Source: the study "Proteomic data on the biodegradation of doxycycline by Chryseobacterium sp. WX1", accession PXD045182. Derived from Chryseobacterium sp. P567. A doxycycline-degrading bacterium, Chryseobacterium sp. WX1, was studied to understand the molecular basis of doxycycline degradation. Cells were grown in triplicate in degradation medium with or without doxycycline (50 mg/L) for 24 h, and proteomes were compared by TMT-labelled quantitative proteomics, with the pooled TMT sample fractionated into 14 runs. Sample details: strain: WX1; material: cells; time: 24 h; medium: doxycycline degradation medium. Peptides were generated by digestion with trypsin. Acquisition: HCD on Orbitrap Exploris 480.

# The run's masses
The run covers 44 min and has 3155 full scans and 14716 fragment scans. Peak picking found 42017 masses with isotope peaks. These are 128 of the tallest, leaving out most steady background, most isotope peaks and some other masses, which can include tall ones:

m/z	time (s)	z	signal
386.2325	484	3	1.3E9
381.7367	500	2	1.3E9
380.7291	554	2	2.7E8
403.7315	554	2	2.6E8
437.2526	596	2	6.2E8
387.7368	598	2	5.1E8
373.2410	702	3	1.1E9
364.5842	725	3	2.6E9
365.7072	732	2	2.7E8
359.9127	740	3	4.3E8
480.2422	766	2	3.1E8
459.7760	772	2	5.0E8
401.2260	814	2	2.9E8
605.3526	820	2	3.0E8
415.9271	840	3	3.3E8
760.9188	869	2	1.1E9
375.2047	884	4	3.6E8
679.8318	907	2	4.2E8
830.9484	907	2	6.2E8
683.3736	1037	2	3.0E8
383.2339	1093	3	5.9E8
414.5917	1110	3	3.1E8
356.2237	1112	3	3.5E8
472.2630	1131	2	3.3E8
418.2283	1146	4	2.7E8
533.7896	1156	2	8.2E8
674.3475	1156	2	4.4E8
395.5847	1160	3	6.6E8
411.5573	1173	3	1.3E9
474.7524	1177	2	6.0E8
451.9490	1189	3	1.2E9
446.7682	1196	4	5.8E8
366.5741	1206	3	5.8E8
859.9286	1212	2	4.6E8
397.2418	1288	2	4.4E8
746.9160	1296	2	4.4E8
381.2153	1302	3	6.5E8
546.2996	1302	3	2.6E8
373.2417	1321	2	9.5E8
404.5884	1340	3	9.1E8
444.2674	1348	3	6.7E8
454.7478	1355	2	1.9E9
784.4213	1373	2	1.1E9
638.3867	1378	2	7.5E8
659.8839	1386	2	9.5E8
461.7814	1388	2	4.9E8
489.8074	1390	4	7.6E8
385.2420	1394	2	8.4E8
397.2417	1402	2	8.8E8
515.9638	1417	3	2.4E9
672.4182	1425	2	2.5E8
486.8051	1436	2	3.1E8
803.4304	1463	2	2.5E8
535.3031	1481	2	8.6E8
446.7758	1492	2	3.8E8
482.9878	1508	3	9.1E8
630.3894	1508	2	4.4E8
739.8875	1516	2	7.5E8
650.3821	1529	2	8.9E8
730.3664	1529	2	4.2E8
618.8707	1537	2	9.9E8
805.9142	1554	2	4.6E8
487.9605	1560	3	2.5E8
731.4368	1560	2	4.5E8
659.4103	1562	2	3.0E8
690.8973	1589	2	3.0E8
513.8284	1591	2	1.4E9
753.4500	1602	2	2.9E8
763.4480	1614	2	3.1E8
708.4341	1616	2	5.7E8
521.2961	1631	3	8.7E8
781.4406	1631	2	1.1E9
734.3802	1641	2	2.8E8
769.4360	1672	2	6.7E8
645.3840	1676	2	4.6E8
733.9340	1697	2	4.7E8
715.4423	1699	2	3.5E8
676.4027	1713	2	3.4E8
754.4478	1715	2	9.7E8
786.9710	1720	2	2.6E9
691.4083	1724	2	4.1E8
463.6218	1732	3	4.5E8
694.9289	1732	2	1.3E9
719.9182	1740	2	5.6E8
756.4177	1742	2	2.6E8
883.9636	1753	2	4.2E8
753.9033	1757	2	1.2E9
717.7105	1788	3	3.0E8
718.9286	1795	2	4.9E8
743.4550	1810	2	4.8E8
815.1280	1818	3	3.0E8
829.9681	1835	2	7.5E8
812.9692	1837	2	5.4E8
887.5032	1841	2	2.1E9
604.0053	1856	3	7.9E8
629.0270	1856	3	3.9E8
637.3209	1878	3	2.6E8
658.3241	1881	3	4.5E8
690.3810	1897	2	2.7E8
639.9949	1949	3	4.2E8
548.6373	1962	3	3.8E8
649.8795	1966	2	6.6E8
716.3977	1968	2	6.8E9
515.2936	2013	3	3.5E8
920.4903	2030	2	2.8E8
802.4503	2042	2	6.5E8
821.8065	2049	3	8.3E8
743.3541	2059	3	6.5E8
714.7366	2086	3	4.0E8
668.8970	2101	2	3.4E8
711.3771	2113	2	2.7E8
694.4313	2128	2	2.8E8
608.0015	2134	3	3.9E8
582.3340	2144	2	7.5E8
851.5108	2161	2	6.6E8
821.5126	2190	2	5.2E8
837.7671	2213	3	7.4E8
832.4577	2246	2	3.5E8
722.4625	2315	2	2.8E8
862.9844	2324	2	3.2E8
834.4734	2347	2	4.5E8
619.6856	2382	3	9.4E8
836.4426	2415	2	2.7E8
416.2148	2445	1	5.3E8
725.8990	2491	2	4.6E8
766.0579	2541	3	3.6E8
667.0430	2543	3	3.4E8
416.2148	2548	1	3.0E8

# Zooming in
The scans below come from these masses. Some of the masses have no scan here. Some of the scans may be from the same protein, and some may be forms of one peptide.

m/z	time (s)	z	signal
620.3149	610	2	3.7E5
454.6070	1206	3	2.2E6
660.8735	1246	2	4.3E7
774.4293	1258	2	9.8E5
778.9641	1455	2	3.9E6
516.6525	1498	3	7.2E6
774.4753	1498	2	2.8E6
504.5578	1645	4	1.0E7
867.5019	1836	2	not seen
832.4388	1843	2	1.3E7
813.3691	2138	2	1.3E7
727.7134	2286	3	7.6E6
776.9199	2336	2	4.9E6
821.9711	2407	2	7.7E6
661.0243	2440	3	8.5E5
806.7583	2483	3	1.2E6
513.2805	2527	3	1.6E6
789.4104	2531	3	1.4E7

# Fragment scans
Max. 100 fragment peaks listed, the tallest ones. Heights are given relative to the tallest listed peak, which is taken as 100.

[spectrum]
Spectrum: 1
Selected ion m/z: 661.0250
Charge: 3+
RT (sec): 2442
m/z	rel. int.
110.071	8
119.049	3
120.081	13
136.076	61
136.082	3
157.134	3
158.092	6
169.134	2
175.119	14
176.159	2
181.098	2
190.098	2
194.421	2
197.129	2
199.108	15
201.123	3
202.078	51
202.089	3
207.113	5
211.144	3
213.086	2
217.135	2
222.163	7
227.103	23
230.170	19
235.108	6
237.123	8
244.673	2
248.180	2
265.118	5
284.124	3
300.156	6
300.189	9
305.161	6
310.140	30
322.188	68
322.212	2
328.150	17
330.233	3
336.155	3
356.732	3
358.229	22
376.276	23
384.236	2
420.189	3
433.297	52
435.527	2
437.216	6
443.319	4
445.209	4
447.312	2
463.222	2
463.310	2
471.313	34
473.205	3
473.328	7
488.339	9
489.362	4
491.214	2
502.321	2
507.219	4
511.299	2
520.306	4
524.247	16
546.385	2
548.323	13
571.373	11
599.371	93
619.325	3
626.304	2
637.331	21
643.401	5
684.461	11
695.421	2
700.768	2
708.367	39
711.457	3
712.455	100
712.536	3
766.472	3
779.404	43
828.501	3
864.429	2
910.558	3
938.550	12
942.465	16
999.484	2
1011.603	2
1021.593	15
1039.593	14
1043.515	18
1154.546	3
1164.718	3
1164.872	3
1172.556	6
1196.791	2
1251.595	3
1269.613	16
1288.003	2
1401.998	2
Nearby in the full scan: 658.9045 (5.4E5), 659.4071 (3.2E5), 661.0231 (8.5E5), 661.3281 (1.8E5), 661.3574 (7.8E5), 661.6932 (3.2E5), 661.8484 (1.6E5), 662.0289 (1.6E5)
Peaks accounted for:
175.119,y1
322.188,y2
437.216,y3
524.247,y4
637.331,y5
708.367,y6
779.404,y7
942.465,y8
1043.515,y9
1172.556,y10
1269.613,y11
358.229,b1
471.313,b2
599.371,b3
712.455,b4
938.550,b6
1039.593,b7
158.092,y1-NH3
305.161,y2-NH3
420.189,y3-NH3
507.219,y4-NH3
619.325,y5-H2O
463.222,y8-NH3++
1154.546,y10-H2O
1251.595,y11-H2O
626.304,y11-H2O++
1021.593,b7-H2O
330.233,a1
443.319,a2
571.373,a3
684.461,a4
910.558,a6
1011.603,a7
199.108,int. PE-CO
201.123,int. LS
207.113,int. YA-CO
211.144,int. LP
227.103,int. PE
235.108,int. YA
237.123,int. TY-CO
265.118,int. TY
310.140,int. PET-H2O
328.150,int. PET
336.155,int. TYA
491.214,int. PETY
120.081,imm F
136.076,imm Y
230.170,intact tag
Leading candidate: (tmt)-QIQLPETYAALSDFR - high, 99%
From: Uncharacterized protein (EU348_03465, A0A411DIS4, Chryseobacterium indologenes)

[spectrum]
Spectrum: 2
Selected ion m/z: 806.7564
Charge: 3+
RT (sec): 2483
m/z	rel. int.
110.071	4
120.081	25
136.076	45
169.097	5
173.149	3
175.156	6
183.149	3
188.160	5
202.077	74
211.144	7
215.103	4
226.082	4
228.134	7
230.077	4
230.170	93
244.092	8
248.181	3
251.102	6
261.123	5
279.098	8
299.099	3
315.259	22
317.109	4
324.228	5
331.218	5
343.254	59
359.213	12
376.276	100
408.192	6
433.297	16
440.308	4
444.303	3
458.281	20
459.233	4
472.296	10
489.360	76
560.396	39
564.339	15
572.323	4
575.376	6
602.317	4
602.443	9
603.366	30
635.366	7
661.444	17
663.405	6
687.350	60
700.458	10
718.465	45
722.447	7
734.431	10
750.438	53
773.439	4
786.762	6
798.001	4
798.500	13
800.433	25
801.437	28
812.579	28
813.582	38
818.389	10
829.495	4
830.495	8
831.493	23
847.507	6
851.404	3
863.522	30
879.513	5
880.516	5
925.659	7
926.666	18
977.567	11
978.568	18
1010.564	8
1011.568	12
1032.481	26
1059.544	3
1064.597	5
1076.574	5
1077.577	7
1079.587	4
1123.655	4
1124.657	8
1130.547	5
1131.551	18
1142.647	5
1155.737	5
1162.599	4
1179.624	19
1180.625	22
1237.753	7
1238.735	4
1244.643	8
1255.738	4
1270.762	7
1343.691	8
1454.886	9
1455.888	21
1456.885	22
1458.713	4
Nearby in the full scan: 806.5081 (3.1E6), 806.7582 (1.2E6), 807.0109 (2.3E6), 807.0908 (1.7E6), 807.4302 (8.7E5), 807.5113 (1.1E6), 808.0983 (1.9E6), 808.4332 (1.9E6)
Peaks accounted for:
376.276,y1
489.360,y2
560.396,y3
661.444,y4
718.465,y5
847.507,y6
1076.574,y8
343.254,b1
440.308,b2
603.366,b3
750.438,b4
863.522,b5
977.567,b6
1064.597,b7
1179.624,b8
700.458,y5-H2O
829.495,y6-H2O
1059.544,y8-NH3
1162.599,b8-NH3
315.259,a1
575.376,a3
722.447,a4
226.082,int. NE-H2O
228.134,int. LN
230.077,int. DN
244.092,int. NE
251.102,int. DY-CO
261.123,int. PY
279.098,int. DY
299.099,int. NSD-H2O
317.109,int. NSD
408.192,int. PYF
120.081,imm F
136.076,imm Y
230.170,intact tag
1180.625,b8 iso1
Leading candidate: (tmt)-LPYFLNSDYDNEGTALK(tmt) - high, 99%
From: Phytanoyl-CoA dioxygenase (EU348_21645, A0A411DTK6, Chryseobacterium indologenes)

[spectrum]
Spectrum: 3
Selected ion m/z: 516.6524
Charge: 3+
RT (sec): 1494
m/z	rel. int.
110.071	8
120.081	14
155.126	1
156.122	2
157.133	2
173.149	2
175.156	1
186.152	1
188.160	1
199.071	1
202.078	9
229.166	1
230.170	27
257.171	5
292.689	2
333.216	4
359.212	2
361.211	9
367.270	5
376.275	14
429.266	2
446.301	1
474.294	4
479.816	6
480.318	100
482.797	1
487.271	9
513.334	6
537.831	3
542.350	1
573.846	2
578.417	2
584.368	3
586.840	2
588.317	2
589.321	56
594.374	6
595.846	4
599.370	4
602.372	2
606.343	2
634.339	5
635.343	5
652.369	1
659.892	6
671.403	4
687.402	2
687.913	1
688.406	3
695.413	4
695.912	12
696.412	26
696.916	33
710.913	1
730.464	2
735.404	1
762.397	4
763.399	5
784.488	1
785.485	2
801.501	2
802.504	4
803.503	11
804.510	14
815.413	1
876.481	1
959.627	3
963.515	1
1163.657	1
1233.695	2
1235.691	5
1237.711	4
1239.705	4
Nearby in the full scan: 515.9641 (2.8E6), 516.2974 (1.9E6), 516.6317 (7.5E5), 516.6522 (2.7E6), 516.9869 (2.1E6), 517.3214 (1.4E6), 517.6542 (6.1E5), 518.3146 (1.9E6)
Peaks accounted for:
376.275,y1
367.270,y2++
959.627,y4
480.318,y4++
537.831,y5++
594.374,y6++
361.211,b1
474.294,b2
589.321,b3
815.413,b5
586.840,b6++
333.216,a1
446.301,a2
230.170,intact tag
Leading candidate: (tmt)-MLDPEK(tmt)K(tmt) - fairly high, 95%
From: Acyl-CoA dehydrogenase (EU348_13355, A0A411DP89, Chryseobacterium indologenes)
Probable co-eluting peptide: (tmt)-EQFQLSAHK(tmt) (3+), giving b2 487.271, y2 513.334, y3 584.368, b3 634.339, y4 671.403, b4 762.397, y5 784.488

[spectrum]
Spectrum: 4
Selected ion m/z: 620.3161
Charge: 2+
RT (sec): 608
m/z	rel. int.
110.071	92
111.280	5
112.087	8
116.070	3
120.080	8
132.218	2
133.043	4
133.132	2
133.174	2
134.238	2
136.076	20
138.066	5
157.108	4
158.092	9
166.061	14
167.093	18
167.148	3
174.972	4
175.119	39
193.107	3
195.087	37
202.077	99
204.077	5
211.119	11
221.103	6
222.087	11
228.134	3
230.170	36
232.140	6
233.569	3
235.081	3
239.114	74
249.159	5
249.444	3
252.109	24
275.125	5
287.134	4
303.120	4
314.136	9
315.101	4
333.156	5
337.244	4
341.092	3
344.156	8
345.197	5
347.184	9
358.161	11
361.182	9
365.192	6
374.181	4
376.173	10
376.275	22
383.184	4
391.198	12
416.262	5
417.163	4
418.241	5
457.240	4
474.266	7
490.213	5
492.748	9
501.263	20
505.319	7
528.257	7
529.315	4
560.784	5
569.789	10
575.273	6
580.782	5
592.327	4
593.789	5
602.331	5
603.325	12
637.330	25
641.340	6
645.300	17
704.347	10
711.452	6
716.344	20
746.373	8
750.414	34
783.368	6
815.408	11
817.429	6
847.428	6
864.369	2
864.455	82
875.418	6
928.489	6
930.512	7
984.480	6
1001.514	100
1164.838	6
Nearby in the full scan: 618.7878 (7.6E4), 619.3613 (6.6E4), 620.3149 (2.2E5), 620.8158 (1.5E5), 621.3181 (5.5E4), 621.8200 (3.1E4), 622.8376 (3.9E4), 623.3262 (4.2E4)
Peaks accounted for:
175.119,y1
361.182,y3
474.266,y4
637.330,y5
750.414,y6
864.455,y7
1001.514,y8
501.263,y8++
569.789,y9++
239.114,b2
376.173,b3
490.213,b4
157.108,y1-H2O
158.092,y1-NH3
287.134,y2-NH3
344.156,y3-NH3
457.240,y4-NH3
847.428,y7-NH3
984.480,y8-NH3
492.748,y8-NH3++
560.784,y9-H2O++
221.103,b2-H2O
358.161,b3-H2O
211.119,a2
228.134,int. NL
252.109,int. HN
275.125,int. HH
365.192,int. HNL
391.198,int. NLY
528.257,int. HNLY
110.071,imm H
112.087,imm R-NH3
136.076,imm Y
Leading candidate: THHNLYIGER - high, 99%
From: Cell shape-determining protein MreB (mreB, A0A1Z3W6U4, Chryseobacterium indologenes)

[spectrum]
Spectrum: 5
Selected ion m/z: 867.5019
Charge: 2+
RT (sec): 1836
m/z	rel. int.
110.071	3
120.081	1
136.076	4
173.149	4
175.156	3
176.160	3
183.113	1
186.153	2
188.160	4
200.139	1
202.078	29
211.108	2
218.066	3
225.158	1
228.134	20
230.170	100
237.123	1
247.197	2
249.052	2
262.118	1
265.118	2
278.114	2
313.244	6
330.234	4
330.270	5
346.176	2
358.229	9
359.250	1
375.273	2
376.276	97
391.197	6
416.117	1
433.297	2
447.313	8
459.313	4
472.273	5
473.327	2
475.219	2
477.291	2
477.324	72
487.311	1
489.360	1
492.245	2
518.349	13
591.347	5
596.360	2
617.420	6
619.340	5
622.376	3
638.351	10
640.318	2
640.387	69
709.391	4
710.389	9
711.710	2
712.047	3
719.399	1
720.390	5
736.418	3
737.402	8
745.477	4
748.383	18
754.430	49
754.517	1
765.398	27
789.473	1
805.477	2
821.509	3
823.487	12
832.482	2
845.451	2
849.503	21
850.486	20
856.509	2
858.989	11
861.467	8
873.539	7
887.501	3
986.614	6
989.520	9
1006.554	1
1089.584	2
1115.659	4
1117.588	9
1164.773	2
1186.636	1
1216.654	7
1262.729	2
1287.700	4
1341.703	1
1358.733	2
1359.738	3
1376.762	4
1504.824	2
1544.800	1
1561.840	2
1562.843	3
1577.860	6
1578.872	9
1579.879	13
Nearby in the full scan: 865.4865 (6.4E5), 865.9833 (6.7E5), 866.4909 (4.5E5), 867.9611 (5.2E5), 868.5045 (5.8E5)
Peaks accounted for:
376.276,y1
447.313,y2
518.349,y3
617.420,y4
745.477,y5
873.539,y6
986.614,y7
1115.659,y8
1262.729,y9
1376.762,y10
358.229,b1
472.273,b2
619.340,b3
748.383,b4
861.467,b5
989.520,b6
1117.588,b7
1216.654,b8
1287.700,b9
1358.733,b10
359.250,y1-NH3
856.509,y6-NH3
1359.738,y10-NH3
1341.703,b10-NH3
330.234,a1
591.347,a3
720.390,a4
1089.584,a7
858.989,prec-NH3++
120.081,imm F
230.170,intact tag
Leading candidate: (tmt)-QNFEIQQVAAK(tmt) - high, 99%
From: Leucyl aminopeptidase family protein (EU348_07515, A0A411DL26, Chryseobacterium indologenes)

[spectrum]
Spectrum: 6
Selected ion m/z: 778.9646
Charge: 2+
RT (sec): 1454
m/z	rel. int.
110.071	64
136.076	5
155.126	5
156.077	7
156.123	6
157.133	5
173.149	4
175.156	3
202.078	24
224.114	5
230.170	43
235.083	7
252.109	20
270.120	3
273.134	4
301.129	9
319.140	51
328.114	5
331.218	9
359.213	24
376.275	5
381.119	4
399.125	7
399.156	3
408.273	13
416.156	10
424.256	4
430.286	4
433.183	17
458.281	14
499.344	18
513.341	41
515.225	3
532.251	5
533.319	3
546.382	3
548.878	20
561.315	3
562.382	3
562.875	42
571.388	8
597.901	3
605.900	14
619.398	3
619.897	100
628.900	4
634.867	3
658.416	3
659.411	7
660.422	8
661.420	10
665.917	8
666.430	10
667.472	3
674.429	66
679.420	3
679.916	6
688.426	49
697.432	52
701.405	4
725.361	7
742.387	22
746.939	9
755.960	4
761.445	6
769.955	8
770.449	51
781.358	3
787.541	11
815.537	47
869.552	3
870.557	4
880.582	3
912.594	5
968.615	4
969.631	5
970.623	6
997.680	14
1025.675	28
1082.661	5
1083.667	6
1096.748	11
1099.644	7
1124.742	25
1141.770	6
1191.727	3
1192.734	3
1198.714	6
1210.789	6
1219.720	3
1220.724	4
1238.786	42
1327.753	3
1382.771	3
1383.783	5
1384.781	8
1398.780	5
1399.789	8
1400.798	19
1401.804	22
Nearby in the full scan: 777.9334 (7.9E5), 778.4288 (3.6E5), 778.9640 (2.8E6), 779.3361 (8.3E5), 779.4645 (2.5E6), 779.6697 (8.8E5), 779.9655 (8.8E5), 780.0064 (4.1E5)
Peaks accounted for:
319.140,y2
433.183,y3
532.251,y4
742.387,y6
1099.644,y7
1198.714,y8
359.213,b1
458.281,b2
815.537,b3
912.594,b4
1025.675,b5
513.341,b5++
1124.742,b6
562.875,b6++
1238.786,b7
619.897,b7++
688.426,b8++
301.129,y2-H2O
416.156,y3-NH3
515.225,y4-NH3
725.361,y6-NH3
679.420,b8-H2O++
679.916,b8-NH3++
331.218,a1
430.286,a2
787.541,a3
997.680,a5
1096.748,a6
1210.789,a7
769.955,prec-H2O++
770.449,prec-NH3++
224.114,int. NH-CO
252.109,int. NH
424.256,int. PLVN
561.315,int. PLVNH
667.472,int. VK(tmt)PL
110.071,imm H
136.076,imm Y
230.170,intact tag
Leading candidate: (tmt)-EVK(tmt)PLVNHY - high, 99%
From: Acyl-CoA dehydrogenase (EU348_13355, A0A411DP89, Chryseobacterium indologenes)

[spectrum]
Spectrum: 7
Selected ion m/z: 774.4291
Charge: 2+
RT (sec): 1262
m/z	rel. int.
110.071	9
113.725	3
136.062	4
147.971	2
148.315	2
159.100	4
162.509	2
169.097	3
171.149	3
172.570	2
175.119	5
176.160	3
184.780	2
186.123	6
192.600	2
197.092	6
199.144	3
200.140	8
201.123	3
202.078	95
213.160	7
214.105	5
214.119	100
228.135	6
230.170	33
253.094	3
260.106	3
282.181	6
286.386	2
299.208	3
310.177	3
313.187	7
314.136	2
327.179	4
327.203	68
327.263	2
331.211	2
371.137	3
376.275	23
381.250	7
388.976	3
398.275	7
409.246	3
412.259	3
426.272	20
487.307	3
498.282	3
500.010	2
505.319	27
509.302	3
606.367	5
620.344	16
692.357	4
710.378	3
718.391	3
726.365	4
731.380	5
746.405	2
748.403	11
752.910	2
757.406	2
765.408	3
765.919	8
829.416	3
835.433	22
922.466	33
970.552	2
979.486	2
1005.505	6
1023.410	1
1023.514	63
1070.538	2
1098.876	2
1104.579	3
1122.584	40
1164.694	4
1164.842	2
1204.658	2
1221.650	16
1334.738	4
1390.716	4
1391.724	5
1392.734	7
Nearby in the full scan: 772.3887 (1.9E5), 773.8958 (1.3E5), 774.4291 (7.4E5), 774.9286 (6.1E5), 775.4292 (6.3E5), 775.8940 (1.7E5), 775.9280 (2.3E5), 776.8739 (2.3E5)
Peaks accounted for:
376.275,y1
505.319,y2
620.344,y3
748.403,y4
835.433,y5
922.466,y6
1023.514,y7
1122.584,y8
1221.650,y9
1334.738,y10
214.119,b2
327.203,b3
426.272,b4
487.307,y2-H2O
731.380,y4-NH3
1005.505,y7-H2O
1104.579,y8-H2O
197.092,b2-NH3
310.177,b3-NH3
409.246,b4-NH3
186.123,a2
299.208,a3
398.275,a4
765.919,prec-NH3++
171.149,int. VV-CO
199.144,int. VV
200.140,int. NI-CO
201.123,int. VT
213.160,int. IV
228.135,int. NI
230.170,intact tag
Leading candidate: VNIVVTSSQDEK(tmt) - high, 99%
From: Homoserine dehydrogenase (EG352_17555, A0A5R9PWI7, Chryseobacterium indologenes)

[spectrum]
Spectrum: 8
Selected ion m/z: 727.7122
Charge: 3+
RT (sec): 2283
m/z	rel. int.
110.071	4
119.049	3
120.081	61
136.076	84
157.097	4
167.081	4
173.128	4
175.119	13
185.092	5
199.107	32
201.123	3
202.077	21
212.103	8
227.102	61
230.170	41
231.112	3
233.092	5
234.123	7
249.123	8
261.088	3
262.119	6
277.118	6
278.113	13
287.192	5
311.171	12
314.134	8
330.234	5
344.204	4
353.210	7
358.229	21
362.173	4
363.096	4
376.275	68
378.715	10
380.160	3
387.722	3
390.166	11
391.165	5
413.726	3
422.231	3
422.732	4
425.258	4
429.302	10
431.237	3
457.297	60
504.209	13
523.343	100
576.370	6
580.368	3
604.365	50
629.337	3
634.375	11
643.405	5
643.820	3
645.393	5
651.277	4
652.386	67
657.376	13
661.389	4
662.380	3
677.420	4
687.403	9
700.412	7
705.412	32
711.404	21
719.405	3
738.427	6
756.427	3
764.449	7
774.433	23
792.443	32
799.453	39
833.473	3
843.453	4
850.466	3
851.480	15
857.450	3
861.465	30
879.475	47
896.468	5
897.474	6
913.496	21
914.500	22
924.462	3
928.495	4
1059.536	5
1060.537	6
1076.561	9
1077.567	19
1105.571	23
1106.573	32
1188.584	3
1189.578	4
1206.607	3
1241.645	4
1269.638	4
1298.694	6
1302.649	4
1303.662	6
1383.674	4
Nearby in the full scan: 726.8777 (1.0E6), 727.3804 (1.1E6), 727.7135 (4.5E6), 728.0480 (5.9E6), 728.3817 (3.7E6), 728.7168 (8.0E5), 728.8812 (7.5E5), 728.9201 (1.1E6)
Peaks accounted for:
376.275,y1
523.343,y2
652.386,y3
799.453,y4
913.496,y5
1076.561,y6
1302.649,y8
287.192,b1
358.229,b2
457.297,b3
604.365,b4
705.412,b5
792.443,b6
879.475,b7
1105.571,b9
634.375,y3-H2O
896.468,y5-NH3
1059.536,y6-NH3
1188.584,y7-NH3
687.403,b5-H2O
774.433,b6-H2O
861.465,b7-H2O
330.234,a2
429.302,a3
576.370,a4
677.420,a5
764.449,a6
851.480,a7
157.097,int. SP-CO
167.081,int. SP-H2O
185.092,int. SP
199.107,int. PE-CO
227.102,int. PE
231.112,int. FT-H2O
234.123,int. NF-CO
249.123,int. FT
262.119,int. NF
277.118,int. FE
278.113,int. YN
314.134,int. SPE
390.166,int. PEY
504.209,int. PEYN
651.277,int. PEYNF
120.081,imm F
136.076,imm Y
230.170,intact tag
897.474,y5-NH3 iso1
914.500,y5 iso1
1189.578,y7-NH3 iso1
Leading candidate: (tmt)-GAVFTSSPEYNFEFK(tmt) - high, 99%
From: Uncharacterized protein (EU348_03465, A0A411DIS4, Chryseobacterium indologenes)

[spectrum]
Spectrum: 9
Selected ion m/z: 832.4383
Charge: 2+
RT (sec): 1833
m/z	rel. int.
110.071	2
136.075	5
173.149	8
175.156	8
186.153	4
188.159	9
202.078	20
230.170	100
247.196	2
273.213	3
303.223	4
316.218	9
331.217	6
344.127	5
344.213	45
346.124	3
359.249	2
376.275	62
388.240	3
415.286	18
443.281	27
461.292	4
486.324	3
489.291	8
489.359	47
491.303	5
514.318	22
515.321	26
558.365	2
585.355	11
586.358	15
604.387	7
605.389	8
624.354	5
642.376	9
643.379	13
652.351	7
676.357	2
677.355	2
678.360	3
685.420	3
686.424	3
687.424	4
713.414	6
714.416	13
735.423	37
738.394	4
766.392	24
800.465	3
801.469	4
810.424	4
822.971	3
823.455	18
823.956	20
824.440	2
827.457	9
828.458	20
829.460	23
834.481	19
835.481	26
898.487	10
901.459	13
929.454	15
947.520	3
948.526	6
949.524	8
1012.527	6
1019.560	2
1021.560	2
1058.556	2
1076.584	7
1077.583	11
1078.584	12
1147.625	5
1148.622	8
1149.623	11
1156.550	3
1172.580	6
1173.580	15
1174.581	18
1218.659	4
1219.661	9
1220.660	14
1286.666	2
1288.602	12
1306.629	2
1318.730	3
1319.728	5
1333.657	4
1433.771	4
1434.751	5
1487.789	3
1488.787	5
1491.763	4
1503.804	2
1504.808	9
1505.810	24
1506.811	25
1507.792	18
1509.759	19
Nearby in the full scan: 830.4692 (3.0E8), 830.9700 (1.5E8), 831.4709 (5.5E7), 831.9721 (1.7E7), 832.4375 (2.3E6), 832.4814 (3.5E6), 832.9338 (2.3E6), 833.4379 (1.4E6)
Peaks accounted for:
376.275,y1
491.303,y2
735.423,y4
898.487,y5
1012.527,y6
1333.657,y9
331.217,b1
388.240,b2
489.291,b3
652.351,b4
766.392,b5
929.454,b6
1173.580,b8
1288.602,b9
359.249,y1-NH3
1156.550,b8-NH3
303.223,a1
461.292,a3
624.354,a4
738.394,a5
901.459,a6
136.075,imm Y
230.170,intact tag
1174.581,b8 iso1
Leading candidate: (tmt)-TGTYNYPFDK(tmt) - high, 99%
From: Leucyl aminopeptidase family protein (EU348_07515, A0A411DL26, Chryseobacterium indologenes)

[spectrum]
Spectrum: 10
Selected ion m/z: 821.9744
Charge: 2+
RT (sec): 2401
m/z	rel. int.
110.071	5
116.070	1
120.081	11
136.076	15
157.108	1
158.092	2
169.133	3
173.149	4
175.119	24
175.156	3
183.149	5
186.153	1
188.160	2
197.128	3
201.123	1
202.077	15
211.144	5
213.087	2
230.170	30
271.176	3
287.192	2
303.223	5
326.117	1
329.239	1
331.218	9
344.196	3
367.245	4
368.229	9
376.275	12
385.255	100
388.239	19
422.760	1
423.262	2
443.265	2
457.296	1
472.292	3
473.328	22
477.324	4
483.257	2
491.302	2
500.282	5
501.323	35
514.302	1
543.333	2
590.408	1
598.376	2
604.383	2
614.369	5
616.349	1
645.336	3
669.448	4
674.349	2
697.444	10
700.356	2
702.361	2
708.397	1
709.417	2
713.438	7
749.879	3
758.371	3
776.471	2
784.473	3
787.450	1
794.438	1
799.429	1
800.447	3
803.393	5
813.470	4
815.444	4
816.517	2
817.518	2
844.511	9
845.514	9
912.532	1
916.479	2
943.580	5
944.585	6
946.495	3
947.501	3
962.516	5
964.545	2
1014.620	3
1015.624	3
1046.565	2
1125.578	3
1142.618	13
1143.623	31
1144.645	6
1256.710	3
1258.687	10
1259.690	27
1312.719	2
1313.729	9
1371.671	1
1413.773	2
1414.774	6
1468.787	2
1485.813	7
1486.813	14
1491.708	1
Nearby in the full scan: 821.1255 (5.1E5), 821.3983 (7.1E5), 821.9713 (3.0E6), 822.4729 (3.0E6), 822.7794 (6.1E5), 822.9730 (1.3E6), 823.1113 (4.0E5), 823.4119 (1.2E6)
Peaks accounted for:
175.119,y1
385.255,y3
500.282,y4
700.356,y6
799.429,y7
946.495,y8
1142.618,y10
1312.719,y12
331.218,b1
388.239,b2
501.323,b3
598.376,b4
697.444,b5
844.511,b6
943.580,b7
1014.620,b8
1258.687,b10
157.108,y1-H2O
158.092,y1-NH3
271.176,y2-NH3
367.245,y3-H2O
368.229,y3-NH3
483.257,y4-NH3
303.223,a1
473.328,a3
669.448,a5
816.517,a6
169.133,int. PV-CO
183.149,int. LP-CO
197.128,int. PV
211.144,int. LP
213.087,int. DP
344.196,int. PVF
443.265,int. PVFV
514.302,int. PVFVA
120.081,imm F
230.170,intact tag
817.518,a6 iso1
845.514,b6 iso1
944.585,b7 iso1
1015.624,b8 iso1
Leading candidate: (tmt)-TGLPVFVAEDPLR - high, 99%
From: Cell shape-determining protein MreB (mreB, A0A1Z3W6U4, Chryseobacterium indologenes)

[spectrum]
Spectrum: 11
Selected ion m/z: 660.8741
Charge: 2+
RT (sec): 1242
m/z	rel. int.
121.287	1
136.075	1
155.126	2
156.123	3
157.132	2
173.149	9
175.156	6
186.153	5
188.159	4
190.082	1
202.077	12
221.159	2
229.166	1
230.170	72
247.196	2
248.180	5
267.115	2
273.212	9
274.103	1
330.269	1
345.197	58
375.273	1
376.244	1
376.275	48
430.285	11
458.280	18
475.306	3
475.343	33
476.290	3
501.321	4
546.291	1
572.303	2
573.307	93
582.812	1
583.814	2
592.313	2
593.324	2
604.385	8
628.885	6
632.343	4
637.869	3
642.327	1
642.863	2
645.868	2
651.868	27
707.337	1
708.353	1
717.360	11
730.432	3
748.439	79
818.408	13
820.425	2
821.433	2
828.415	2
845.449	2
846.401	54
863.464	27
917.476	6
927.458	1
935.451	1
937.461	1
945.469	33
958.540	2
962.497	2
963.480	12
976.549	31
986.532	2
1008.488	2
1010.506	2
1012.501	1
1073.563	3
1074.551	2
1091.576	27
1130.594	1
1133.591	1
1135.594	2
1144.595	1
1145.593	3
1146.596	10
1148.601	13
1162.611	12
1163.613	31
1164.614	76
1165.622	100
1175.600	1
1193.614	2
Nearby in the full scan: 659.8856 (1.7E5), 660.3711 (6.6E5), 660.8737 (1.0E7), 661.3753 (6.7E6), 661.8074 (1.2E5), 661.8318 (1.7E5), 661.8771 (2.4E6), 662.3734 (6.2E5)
Peaks accounted for:
376.275,y1
475.343,y2
604.385,y3
748.439,y5
863.464,y6
976.549,y7
345.197,b1
458.280,b2
573.307,b3
717.360,b5
846.401,b6
945.469,b7
730.432,y5-H2O
845.449,y6-H2O
958.540,y7-H2O
642.327,b4-H2O
927.458,b7-H2O
430.285,a2
818.408,a6
917.476,a7
651.868,prec-H2O++
274.103,int. SGE
230.170,intact tag
Leading candidate: (tmt)-DLDSGEVK(tmt) - medium, 80%
From: Acyl-CoA dehydrogenase (EU348_13355, A0A411DP89, Chryseobacterium indologenes), if the peptide is right

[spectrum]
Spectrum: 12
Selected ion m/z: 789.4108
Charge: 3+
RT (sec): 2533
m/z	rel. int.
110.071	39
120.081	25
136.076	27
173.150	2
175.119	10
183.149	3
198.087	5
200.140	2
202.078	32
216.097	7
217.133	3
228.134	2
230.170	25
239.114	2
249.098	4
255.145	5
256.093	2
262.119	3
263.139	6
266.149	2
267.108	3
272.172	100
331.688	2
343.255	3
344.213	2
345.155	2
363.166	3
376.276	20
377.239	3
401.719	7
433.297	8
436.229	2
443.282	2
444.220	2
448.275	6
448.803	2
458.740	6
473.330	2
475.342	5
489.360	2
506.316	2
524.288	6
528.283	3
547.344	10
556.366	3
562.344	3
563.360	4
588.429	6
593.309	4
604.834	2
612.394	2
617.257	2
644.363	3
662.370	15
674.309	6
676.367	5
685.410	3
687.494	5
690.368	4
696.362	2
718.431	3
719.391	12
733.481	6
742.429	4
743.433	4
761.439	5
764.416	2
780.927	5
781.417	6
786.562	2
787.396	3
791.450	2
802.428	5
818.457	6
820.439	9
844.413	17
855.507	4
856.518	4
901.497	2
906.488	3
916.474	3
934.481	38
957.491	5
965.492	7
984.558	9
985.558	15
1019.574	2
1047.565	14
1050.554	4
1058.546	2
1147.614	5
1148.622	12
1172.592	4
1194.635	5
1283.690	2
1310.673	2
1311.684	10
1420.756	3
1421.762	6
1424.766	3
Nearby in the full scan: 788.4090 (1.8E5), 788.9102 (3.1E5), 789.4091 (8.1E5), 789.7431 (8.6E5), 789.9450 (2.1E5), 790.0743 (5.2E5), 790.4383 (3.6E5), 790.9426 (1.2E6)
Peaks accounted for:
175.119,y1
272.172,y2
444.220,y4
674.309,y6
787.396,y7
844.413,y8
957.491,y9
1058.546,y10
1172.592,y11
377.239,b1
448.275,b2
547.344,b3
662.370,b4
719.391,b5
820.439,b6
934.481,b7
1047.565,b8
1194.635,b9
255.145,y2-NH3
644.363,b4-H2O
802.428,b6-H2O
916.474,b7-H2O
906.488,a7
1019.574,a8
198.087,int. TN-H2O
200.140,int. NI-CO
216.097,int. TN
228.134,int. NI
262.119,int. FN
345.155,int. FNT-H2O
363.166,int. FNT
120.081,imm F
230.170,intact tag
Leading candidate: (tmt)-FAVDGTNIFNTIGITEGDPR - high, 99%
From: TonB-dependent receptor (EU348_06015, A0A411DK81, Chryseobacterium indologenes)

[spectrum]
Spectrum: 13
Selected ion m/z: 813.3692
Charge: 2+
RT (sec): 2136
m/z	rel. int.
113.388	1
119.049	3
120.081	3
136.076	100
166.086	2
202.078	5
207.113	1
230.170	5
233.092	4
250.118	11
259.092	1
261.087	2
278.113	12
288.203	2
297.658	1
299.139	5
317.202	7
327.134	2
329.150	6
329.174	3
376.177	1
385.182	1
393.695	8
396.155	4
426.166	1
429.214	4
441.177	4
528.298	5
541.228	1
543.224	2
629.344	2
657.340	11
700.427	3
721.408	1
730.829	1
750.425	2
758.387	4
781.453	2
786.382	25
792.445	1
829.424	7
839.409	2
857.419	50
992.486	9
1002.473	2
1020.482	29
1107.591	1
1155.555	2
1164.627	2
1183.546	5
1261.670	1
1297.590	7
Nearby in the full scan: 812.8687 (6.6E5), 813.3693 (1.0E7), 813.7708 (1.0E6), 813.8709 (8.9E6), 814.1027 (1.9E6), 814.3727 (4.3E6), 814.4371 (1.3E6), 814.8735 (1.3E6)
Peaks accounted for:
166.086,y1
329.150,y2
317.202,b1
528.298,b3
657.340,b4
786.382,b5
857.419,b6
1020.482,b7
1183.546,b8
1297.590,b9
426.166,y3-NH3
839.409,b6-H2O
1002.473,b7-H2O
629.344,a4
758.387,a5
829.424,a6
992.486,a7
1155.555,a8
250.118,int. YN-CO
259.092,int. EE
278.113,int. YN
299.139,int. YY-CO
327.134,int. YY
441.177,int. YYN
541.228,int. PNEEA
120.081,imm F
136.076,imm Y
230.170,intact tag
Leading candidate: (tmt)-SPNEEAYYNYF - high, 99%
From: TonB-dependent receptor (EU348_06015, A0A411DK81, Chryseobacterium indologenes)

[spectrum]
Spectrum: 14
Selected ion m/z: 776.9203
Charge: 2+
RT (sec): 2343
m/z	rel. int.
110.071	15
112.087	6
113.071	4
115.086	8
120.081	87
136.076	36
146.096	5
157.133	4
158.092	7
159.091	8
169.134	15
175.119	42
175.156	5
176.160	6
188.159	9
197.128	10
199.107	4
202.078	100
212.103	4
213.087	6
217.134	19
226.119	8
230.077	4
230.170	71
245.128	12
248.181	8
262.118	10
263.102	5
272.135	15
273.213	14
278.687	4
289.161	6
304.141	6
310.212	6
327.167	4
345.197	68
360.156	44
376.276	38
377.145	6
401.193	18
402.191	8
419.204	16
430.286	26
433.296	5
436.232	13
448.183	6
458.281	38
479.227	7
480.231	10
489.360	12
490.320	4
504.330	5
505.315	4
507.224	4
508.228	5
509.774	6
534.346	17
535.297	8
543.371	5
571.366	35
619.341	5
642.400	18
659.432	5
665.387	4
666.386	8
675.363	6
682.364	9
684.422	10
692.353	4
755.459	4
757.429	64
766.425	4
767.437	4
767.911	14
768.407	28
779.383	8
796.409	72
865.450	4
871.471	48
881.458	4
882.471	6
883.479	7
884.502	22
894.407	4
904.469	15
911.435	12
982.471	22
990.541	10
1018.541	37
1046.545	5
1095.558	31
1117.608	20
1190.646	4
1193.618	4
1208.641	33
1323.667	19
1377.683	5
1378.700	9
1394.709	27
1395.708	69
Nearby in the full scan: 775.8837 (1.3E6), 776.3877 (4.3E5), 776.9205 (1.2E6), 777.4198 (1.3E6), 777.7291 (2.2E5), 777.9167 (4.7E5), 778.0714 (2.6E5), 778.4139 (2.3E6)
Peaks accounted for:
175.119,y1
289.161,y2
436.232,y3
535.297,y4
682.364,y5
796.409,y6
911.435,y7
982.471,y8
1095.558,y9
1208.641,y10
345.197,b1
458.281,b2
571.366,b3
642.400,b4
757.429,b5
871.471,b6
1018.541,b7
1117.608,b8
158.092,y1-NH3
272.135,y2-NH3
419.204,y3-NH3
779.383,y6-NH3
894.407,y7-NH3
430.286,a2
543.371,a3
990.541,a7
767.911,prec-H2O++
768.407,prec-NH3++
230.077,int. N(deam)N
262.118,int. NF
377.145,int. N(deam)NF
448.183,int. AN(deam)NF
112.087,imm R-NH3
120.081,imm F
230.170,intact tag
Leading candidate: (tmt)-DILAN(deam)NFVFNR - high, 99%
From: a variant or close relative of Gliding motility associated protien GldN (SAMN05421785_10533, A0A1N7NR89, Chryseobacterium gambrini)

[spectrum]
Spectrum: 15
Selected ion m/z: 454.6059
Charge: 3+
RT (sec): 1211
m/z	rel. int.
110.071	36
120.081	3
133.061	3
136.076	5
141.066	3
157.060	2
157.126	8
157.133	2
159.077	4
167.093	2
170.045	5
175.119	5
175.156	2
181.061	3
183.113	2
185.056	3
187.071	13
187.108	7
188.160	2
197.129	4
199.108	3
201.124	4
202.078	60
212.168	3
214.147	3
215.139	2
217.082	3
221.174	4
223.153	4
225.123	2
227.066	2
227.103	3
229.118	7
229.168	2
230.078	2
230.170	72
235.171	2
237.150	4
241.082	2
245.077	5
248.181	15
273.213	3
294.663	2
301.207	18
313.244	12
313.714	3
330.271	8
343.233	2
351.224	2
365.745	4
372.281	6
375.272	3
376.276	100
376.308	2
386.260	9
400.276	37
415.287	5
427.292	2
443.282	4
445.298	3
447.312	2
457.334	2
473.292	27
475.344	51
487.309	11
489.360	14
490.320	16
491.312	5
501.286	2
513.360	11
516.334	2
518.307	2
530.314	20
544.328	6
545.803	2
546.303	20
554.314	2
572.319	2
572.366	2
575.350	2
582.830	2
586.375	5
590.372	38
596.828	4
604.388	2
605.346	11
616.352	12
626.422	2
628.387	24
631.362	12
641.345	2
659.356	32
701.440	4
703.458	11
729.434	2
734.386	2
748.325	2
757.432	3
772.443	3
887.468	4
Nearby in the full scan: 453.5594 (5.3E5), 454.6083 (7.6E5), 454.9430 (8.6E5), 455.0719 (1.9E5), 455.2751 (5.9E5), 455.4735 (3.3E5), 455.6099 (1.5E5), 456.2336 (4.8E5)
Peaks accounted for:
376.276,y1
475.344,y2
590.372,y3
703.458,y4
473.292,b2
237.150,b2++
530.314,b3
659.356,b4
772.443,b5
887.468,b6
457.334,y2-H2O
572.366,y3-H2O
641.345,b4-H2O
445.298,a2
631.362,a4
544.328,int. K(tmt)GE
230.170,intact tag
Leading candidate: DK(tmt)GELDVK(tmt) - high, 99%
From: Homoserine dehydrogenase (EG352_17555, A0A5R9PWI7, Chryseobacterium indologenes)

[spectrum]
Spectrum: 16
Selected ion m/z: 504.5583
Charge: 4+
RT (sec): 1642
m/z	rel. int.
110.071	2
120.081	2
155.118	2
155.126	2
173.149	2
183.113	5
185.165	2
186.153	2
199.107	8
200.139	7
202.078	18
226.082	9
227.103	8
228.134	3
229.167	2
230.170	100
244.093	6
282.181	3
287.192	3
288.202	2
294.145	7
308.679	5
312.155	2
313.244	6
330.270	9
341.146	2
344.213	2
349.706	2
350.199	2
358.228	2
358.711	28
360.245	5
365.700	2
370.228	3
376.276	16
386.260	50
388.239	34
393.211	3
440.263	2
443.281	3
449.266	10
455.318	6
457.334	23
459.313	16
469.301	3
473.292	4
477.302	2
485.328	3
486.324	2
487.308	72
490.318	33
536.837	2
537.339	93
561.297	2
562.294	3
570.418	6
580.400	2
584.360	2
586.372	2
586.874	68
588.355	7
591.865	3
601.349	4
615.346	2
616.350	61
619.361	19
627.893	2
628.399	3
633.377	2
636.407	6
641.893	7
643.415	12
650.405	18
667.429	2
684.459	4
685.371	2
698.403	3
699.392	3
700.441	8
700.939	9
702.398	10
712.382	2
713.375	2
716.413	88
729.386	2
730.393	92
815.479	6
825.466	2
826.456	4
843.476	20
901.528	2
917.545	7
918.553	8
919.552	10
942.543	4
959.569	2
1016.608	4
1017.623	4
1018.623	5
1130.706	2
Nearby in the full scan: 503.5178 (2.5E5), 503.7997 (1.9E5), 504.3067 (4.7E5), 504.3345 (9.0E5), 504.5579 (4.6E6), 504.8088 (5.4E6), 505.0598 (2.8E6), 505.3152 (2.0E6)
Peaks accounted for:
376.276,y1
490.318,y2
619.361,y3
716.413,y4
358.711,y4++
537.339,y5++
586.874,y6++
643.415,y7++
700.441,y8++
287.192,b1
388.239,b2
487.308,b3
616.350,b4
730.393,b5
843.476,b6
942.543,b7
650.405,b8++
473.292,y2-NH3
601.349,y3-H2O
698.403,y4-H2O
699.392,y4-NH3
349.706,y4-H2O++
350.199,y4-NH3++
370.228,b2-H2O
469.301,b3-H2O
712.382,b5-H2O
825.466,b6-H2O
826.456,b6-NH3
641.893,b8-NH3++
360.245,a2
459.313,a3
588.355,a4
702.398,a5
815.479,a6
199.107,int. PE-CO
200.139,int. NL-CO
226.082,int. EN-H2O
227.103,int. PE
228.134,int. NL
244.093,int. EN
341.146,int. PEN
455.318,int. K(tmt)P
457.334,int. VK(tmt)
570.418,int. LVK(tmt)
584.360,int. K(tmt)PE
684.459,int. NLVK(tmt)
230.170,intact tag
700.939,y8++ iso1
Leading candidate: (tmt)-GTVENLVK(tmt)PENK(tmt) - high, 99%
From: Fasciclin domain-containing protein (EU348_08000, A0A411DLI0, Chryseobacterium indologenes)

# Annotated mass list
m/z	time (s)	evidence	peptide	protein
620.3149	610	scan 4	THHNLYIGER	mreB
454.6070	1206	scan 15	DK(tmt)GELDVK(tmt)	Homoserine dehydrogenase (A0A5R9PWI7)
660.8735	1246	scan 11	(tmt)-DLDSGEVK(tmt) (uncertain)	Acyl-CoA dehydrogenase (A0A411DP89), if the peptide is right
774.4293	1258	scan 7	VNIVVTSSQDEK(tmt)	Homoserine dehydrogenase (A0A5R9PWI7)
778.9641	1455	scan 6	(tmt)-EVK(tmt)PLVNHY	Acyl-CoA dehydrogenase (A0A411DP89)
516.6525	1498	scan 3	(tmt)-MLDPEK(tmt)K(tmt)	Acyl-CoA dehydrogenase (A0A411DP89)
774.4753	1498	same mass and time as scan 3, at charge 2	(tmt)-MLDPEK(tmt)K(tmt)	Acyl-CoA dehydrogenase (A0A411DP89)
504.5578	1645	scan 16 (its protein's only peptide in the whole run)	(tmt)-GTVENLVK(tmt)PENK(tmt)	Fasciclin domain-containing protein (A0A411DLI0) (rests on one peptide)
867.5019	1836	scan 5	(tmt)-QNFEIQQVAAK(tmt)	Leucyl aminopeptidase family protein (A0A411DL26)
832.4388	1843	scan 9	(tmt)-TGTYNYPFDK(tmt)	Leucyl aminopeptidase family protein (A0A411DL26)
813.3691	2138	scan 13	(tmt)-SPNEEAYYNYF	TonB-dependent receptor (A0A411DK81)
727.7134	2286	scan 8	(tmt)-GAVFTSSPEYNFEFK(tmt)	Uncharacterized protein (A0A411DIS4)
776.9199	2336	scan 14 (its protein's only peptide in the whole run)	(tmt)-DILAN(deam)NFVFNR	a variant or close relative of Gliding motility associated protien GldN (A0A1N7NR89) (rests on one peptide)
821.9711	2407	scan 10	(tmt)-TGLPVFVAEDPLR	mreB
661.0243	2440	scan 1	(tmt)-QIQLPETYAALSDFR	Uncharacterized protein (A0A411DIS4)
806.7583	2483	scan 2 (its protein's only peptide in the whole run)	(tmt)-LPYFLNSDYDNEGTALK(tmt)	Phytanoyl-CoA dioxygenase (A0A411DTK6) (rests on one peptide)
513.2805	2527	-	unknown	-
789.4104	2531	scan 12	(tmt)-FAVDGTNIFNTIGITEGDPR	TonB-dependent receptor (A0A411DK81)

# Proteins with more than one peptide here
- Scans 1 and 8: 2 peptides of Uncharacterized protein (EU348_03465, A0A411DIS4, Chryseobacterium indologenes). These scans cover residues 3-17 and 110-124 of its 198 residues.
- Scans 3 and 6: 2 peptides of Acyl-CoA dehydrogenase (EU348_13355, A0A411DP89, Chryseobacterium indologenes). These scans cover residues 53-59 and 95-103 of its 452 residues. Scan 11 may belong here too.
- Scans 4 and 10: 2 peptides of Cell shape-determining protein MreB (mreB, A0A1Z3W6U4, Chryseobacterium indologenes). These scans cover residues 199-208 and 308-320 of its 341 residues.
- Scans 5 and 9: 2 peptides of Leucyl aminopeptidase family protein (EU348_07515, A0A411DL26, Chryseobacterium indologenes). These scans cover residues 66-76 and 111-120 of its 471 residues.
- Scans 7 and 15: 2 peptides of Homoserine dehydrogenase (EG352_17555, A0A5R9PWI7, Chryseobacterium indologenes). These scans cover residues 130-141 and 446-453 of its 512 residues.
- Scans 12 and 13: 2 peptides of TonB-dependent receptor (EU348_06015, A0A411DK81, Chryseobacterium indologenes). These scans cover residues 586-596 and 762-781 of its 809 residues.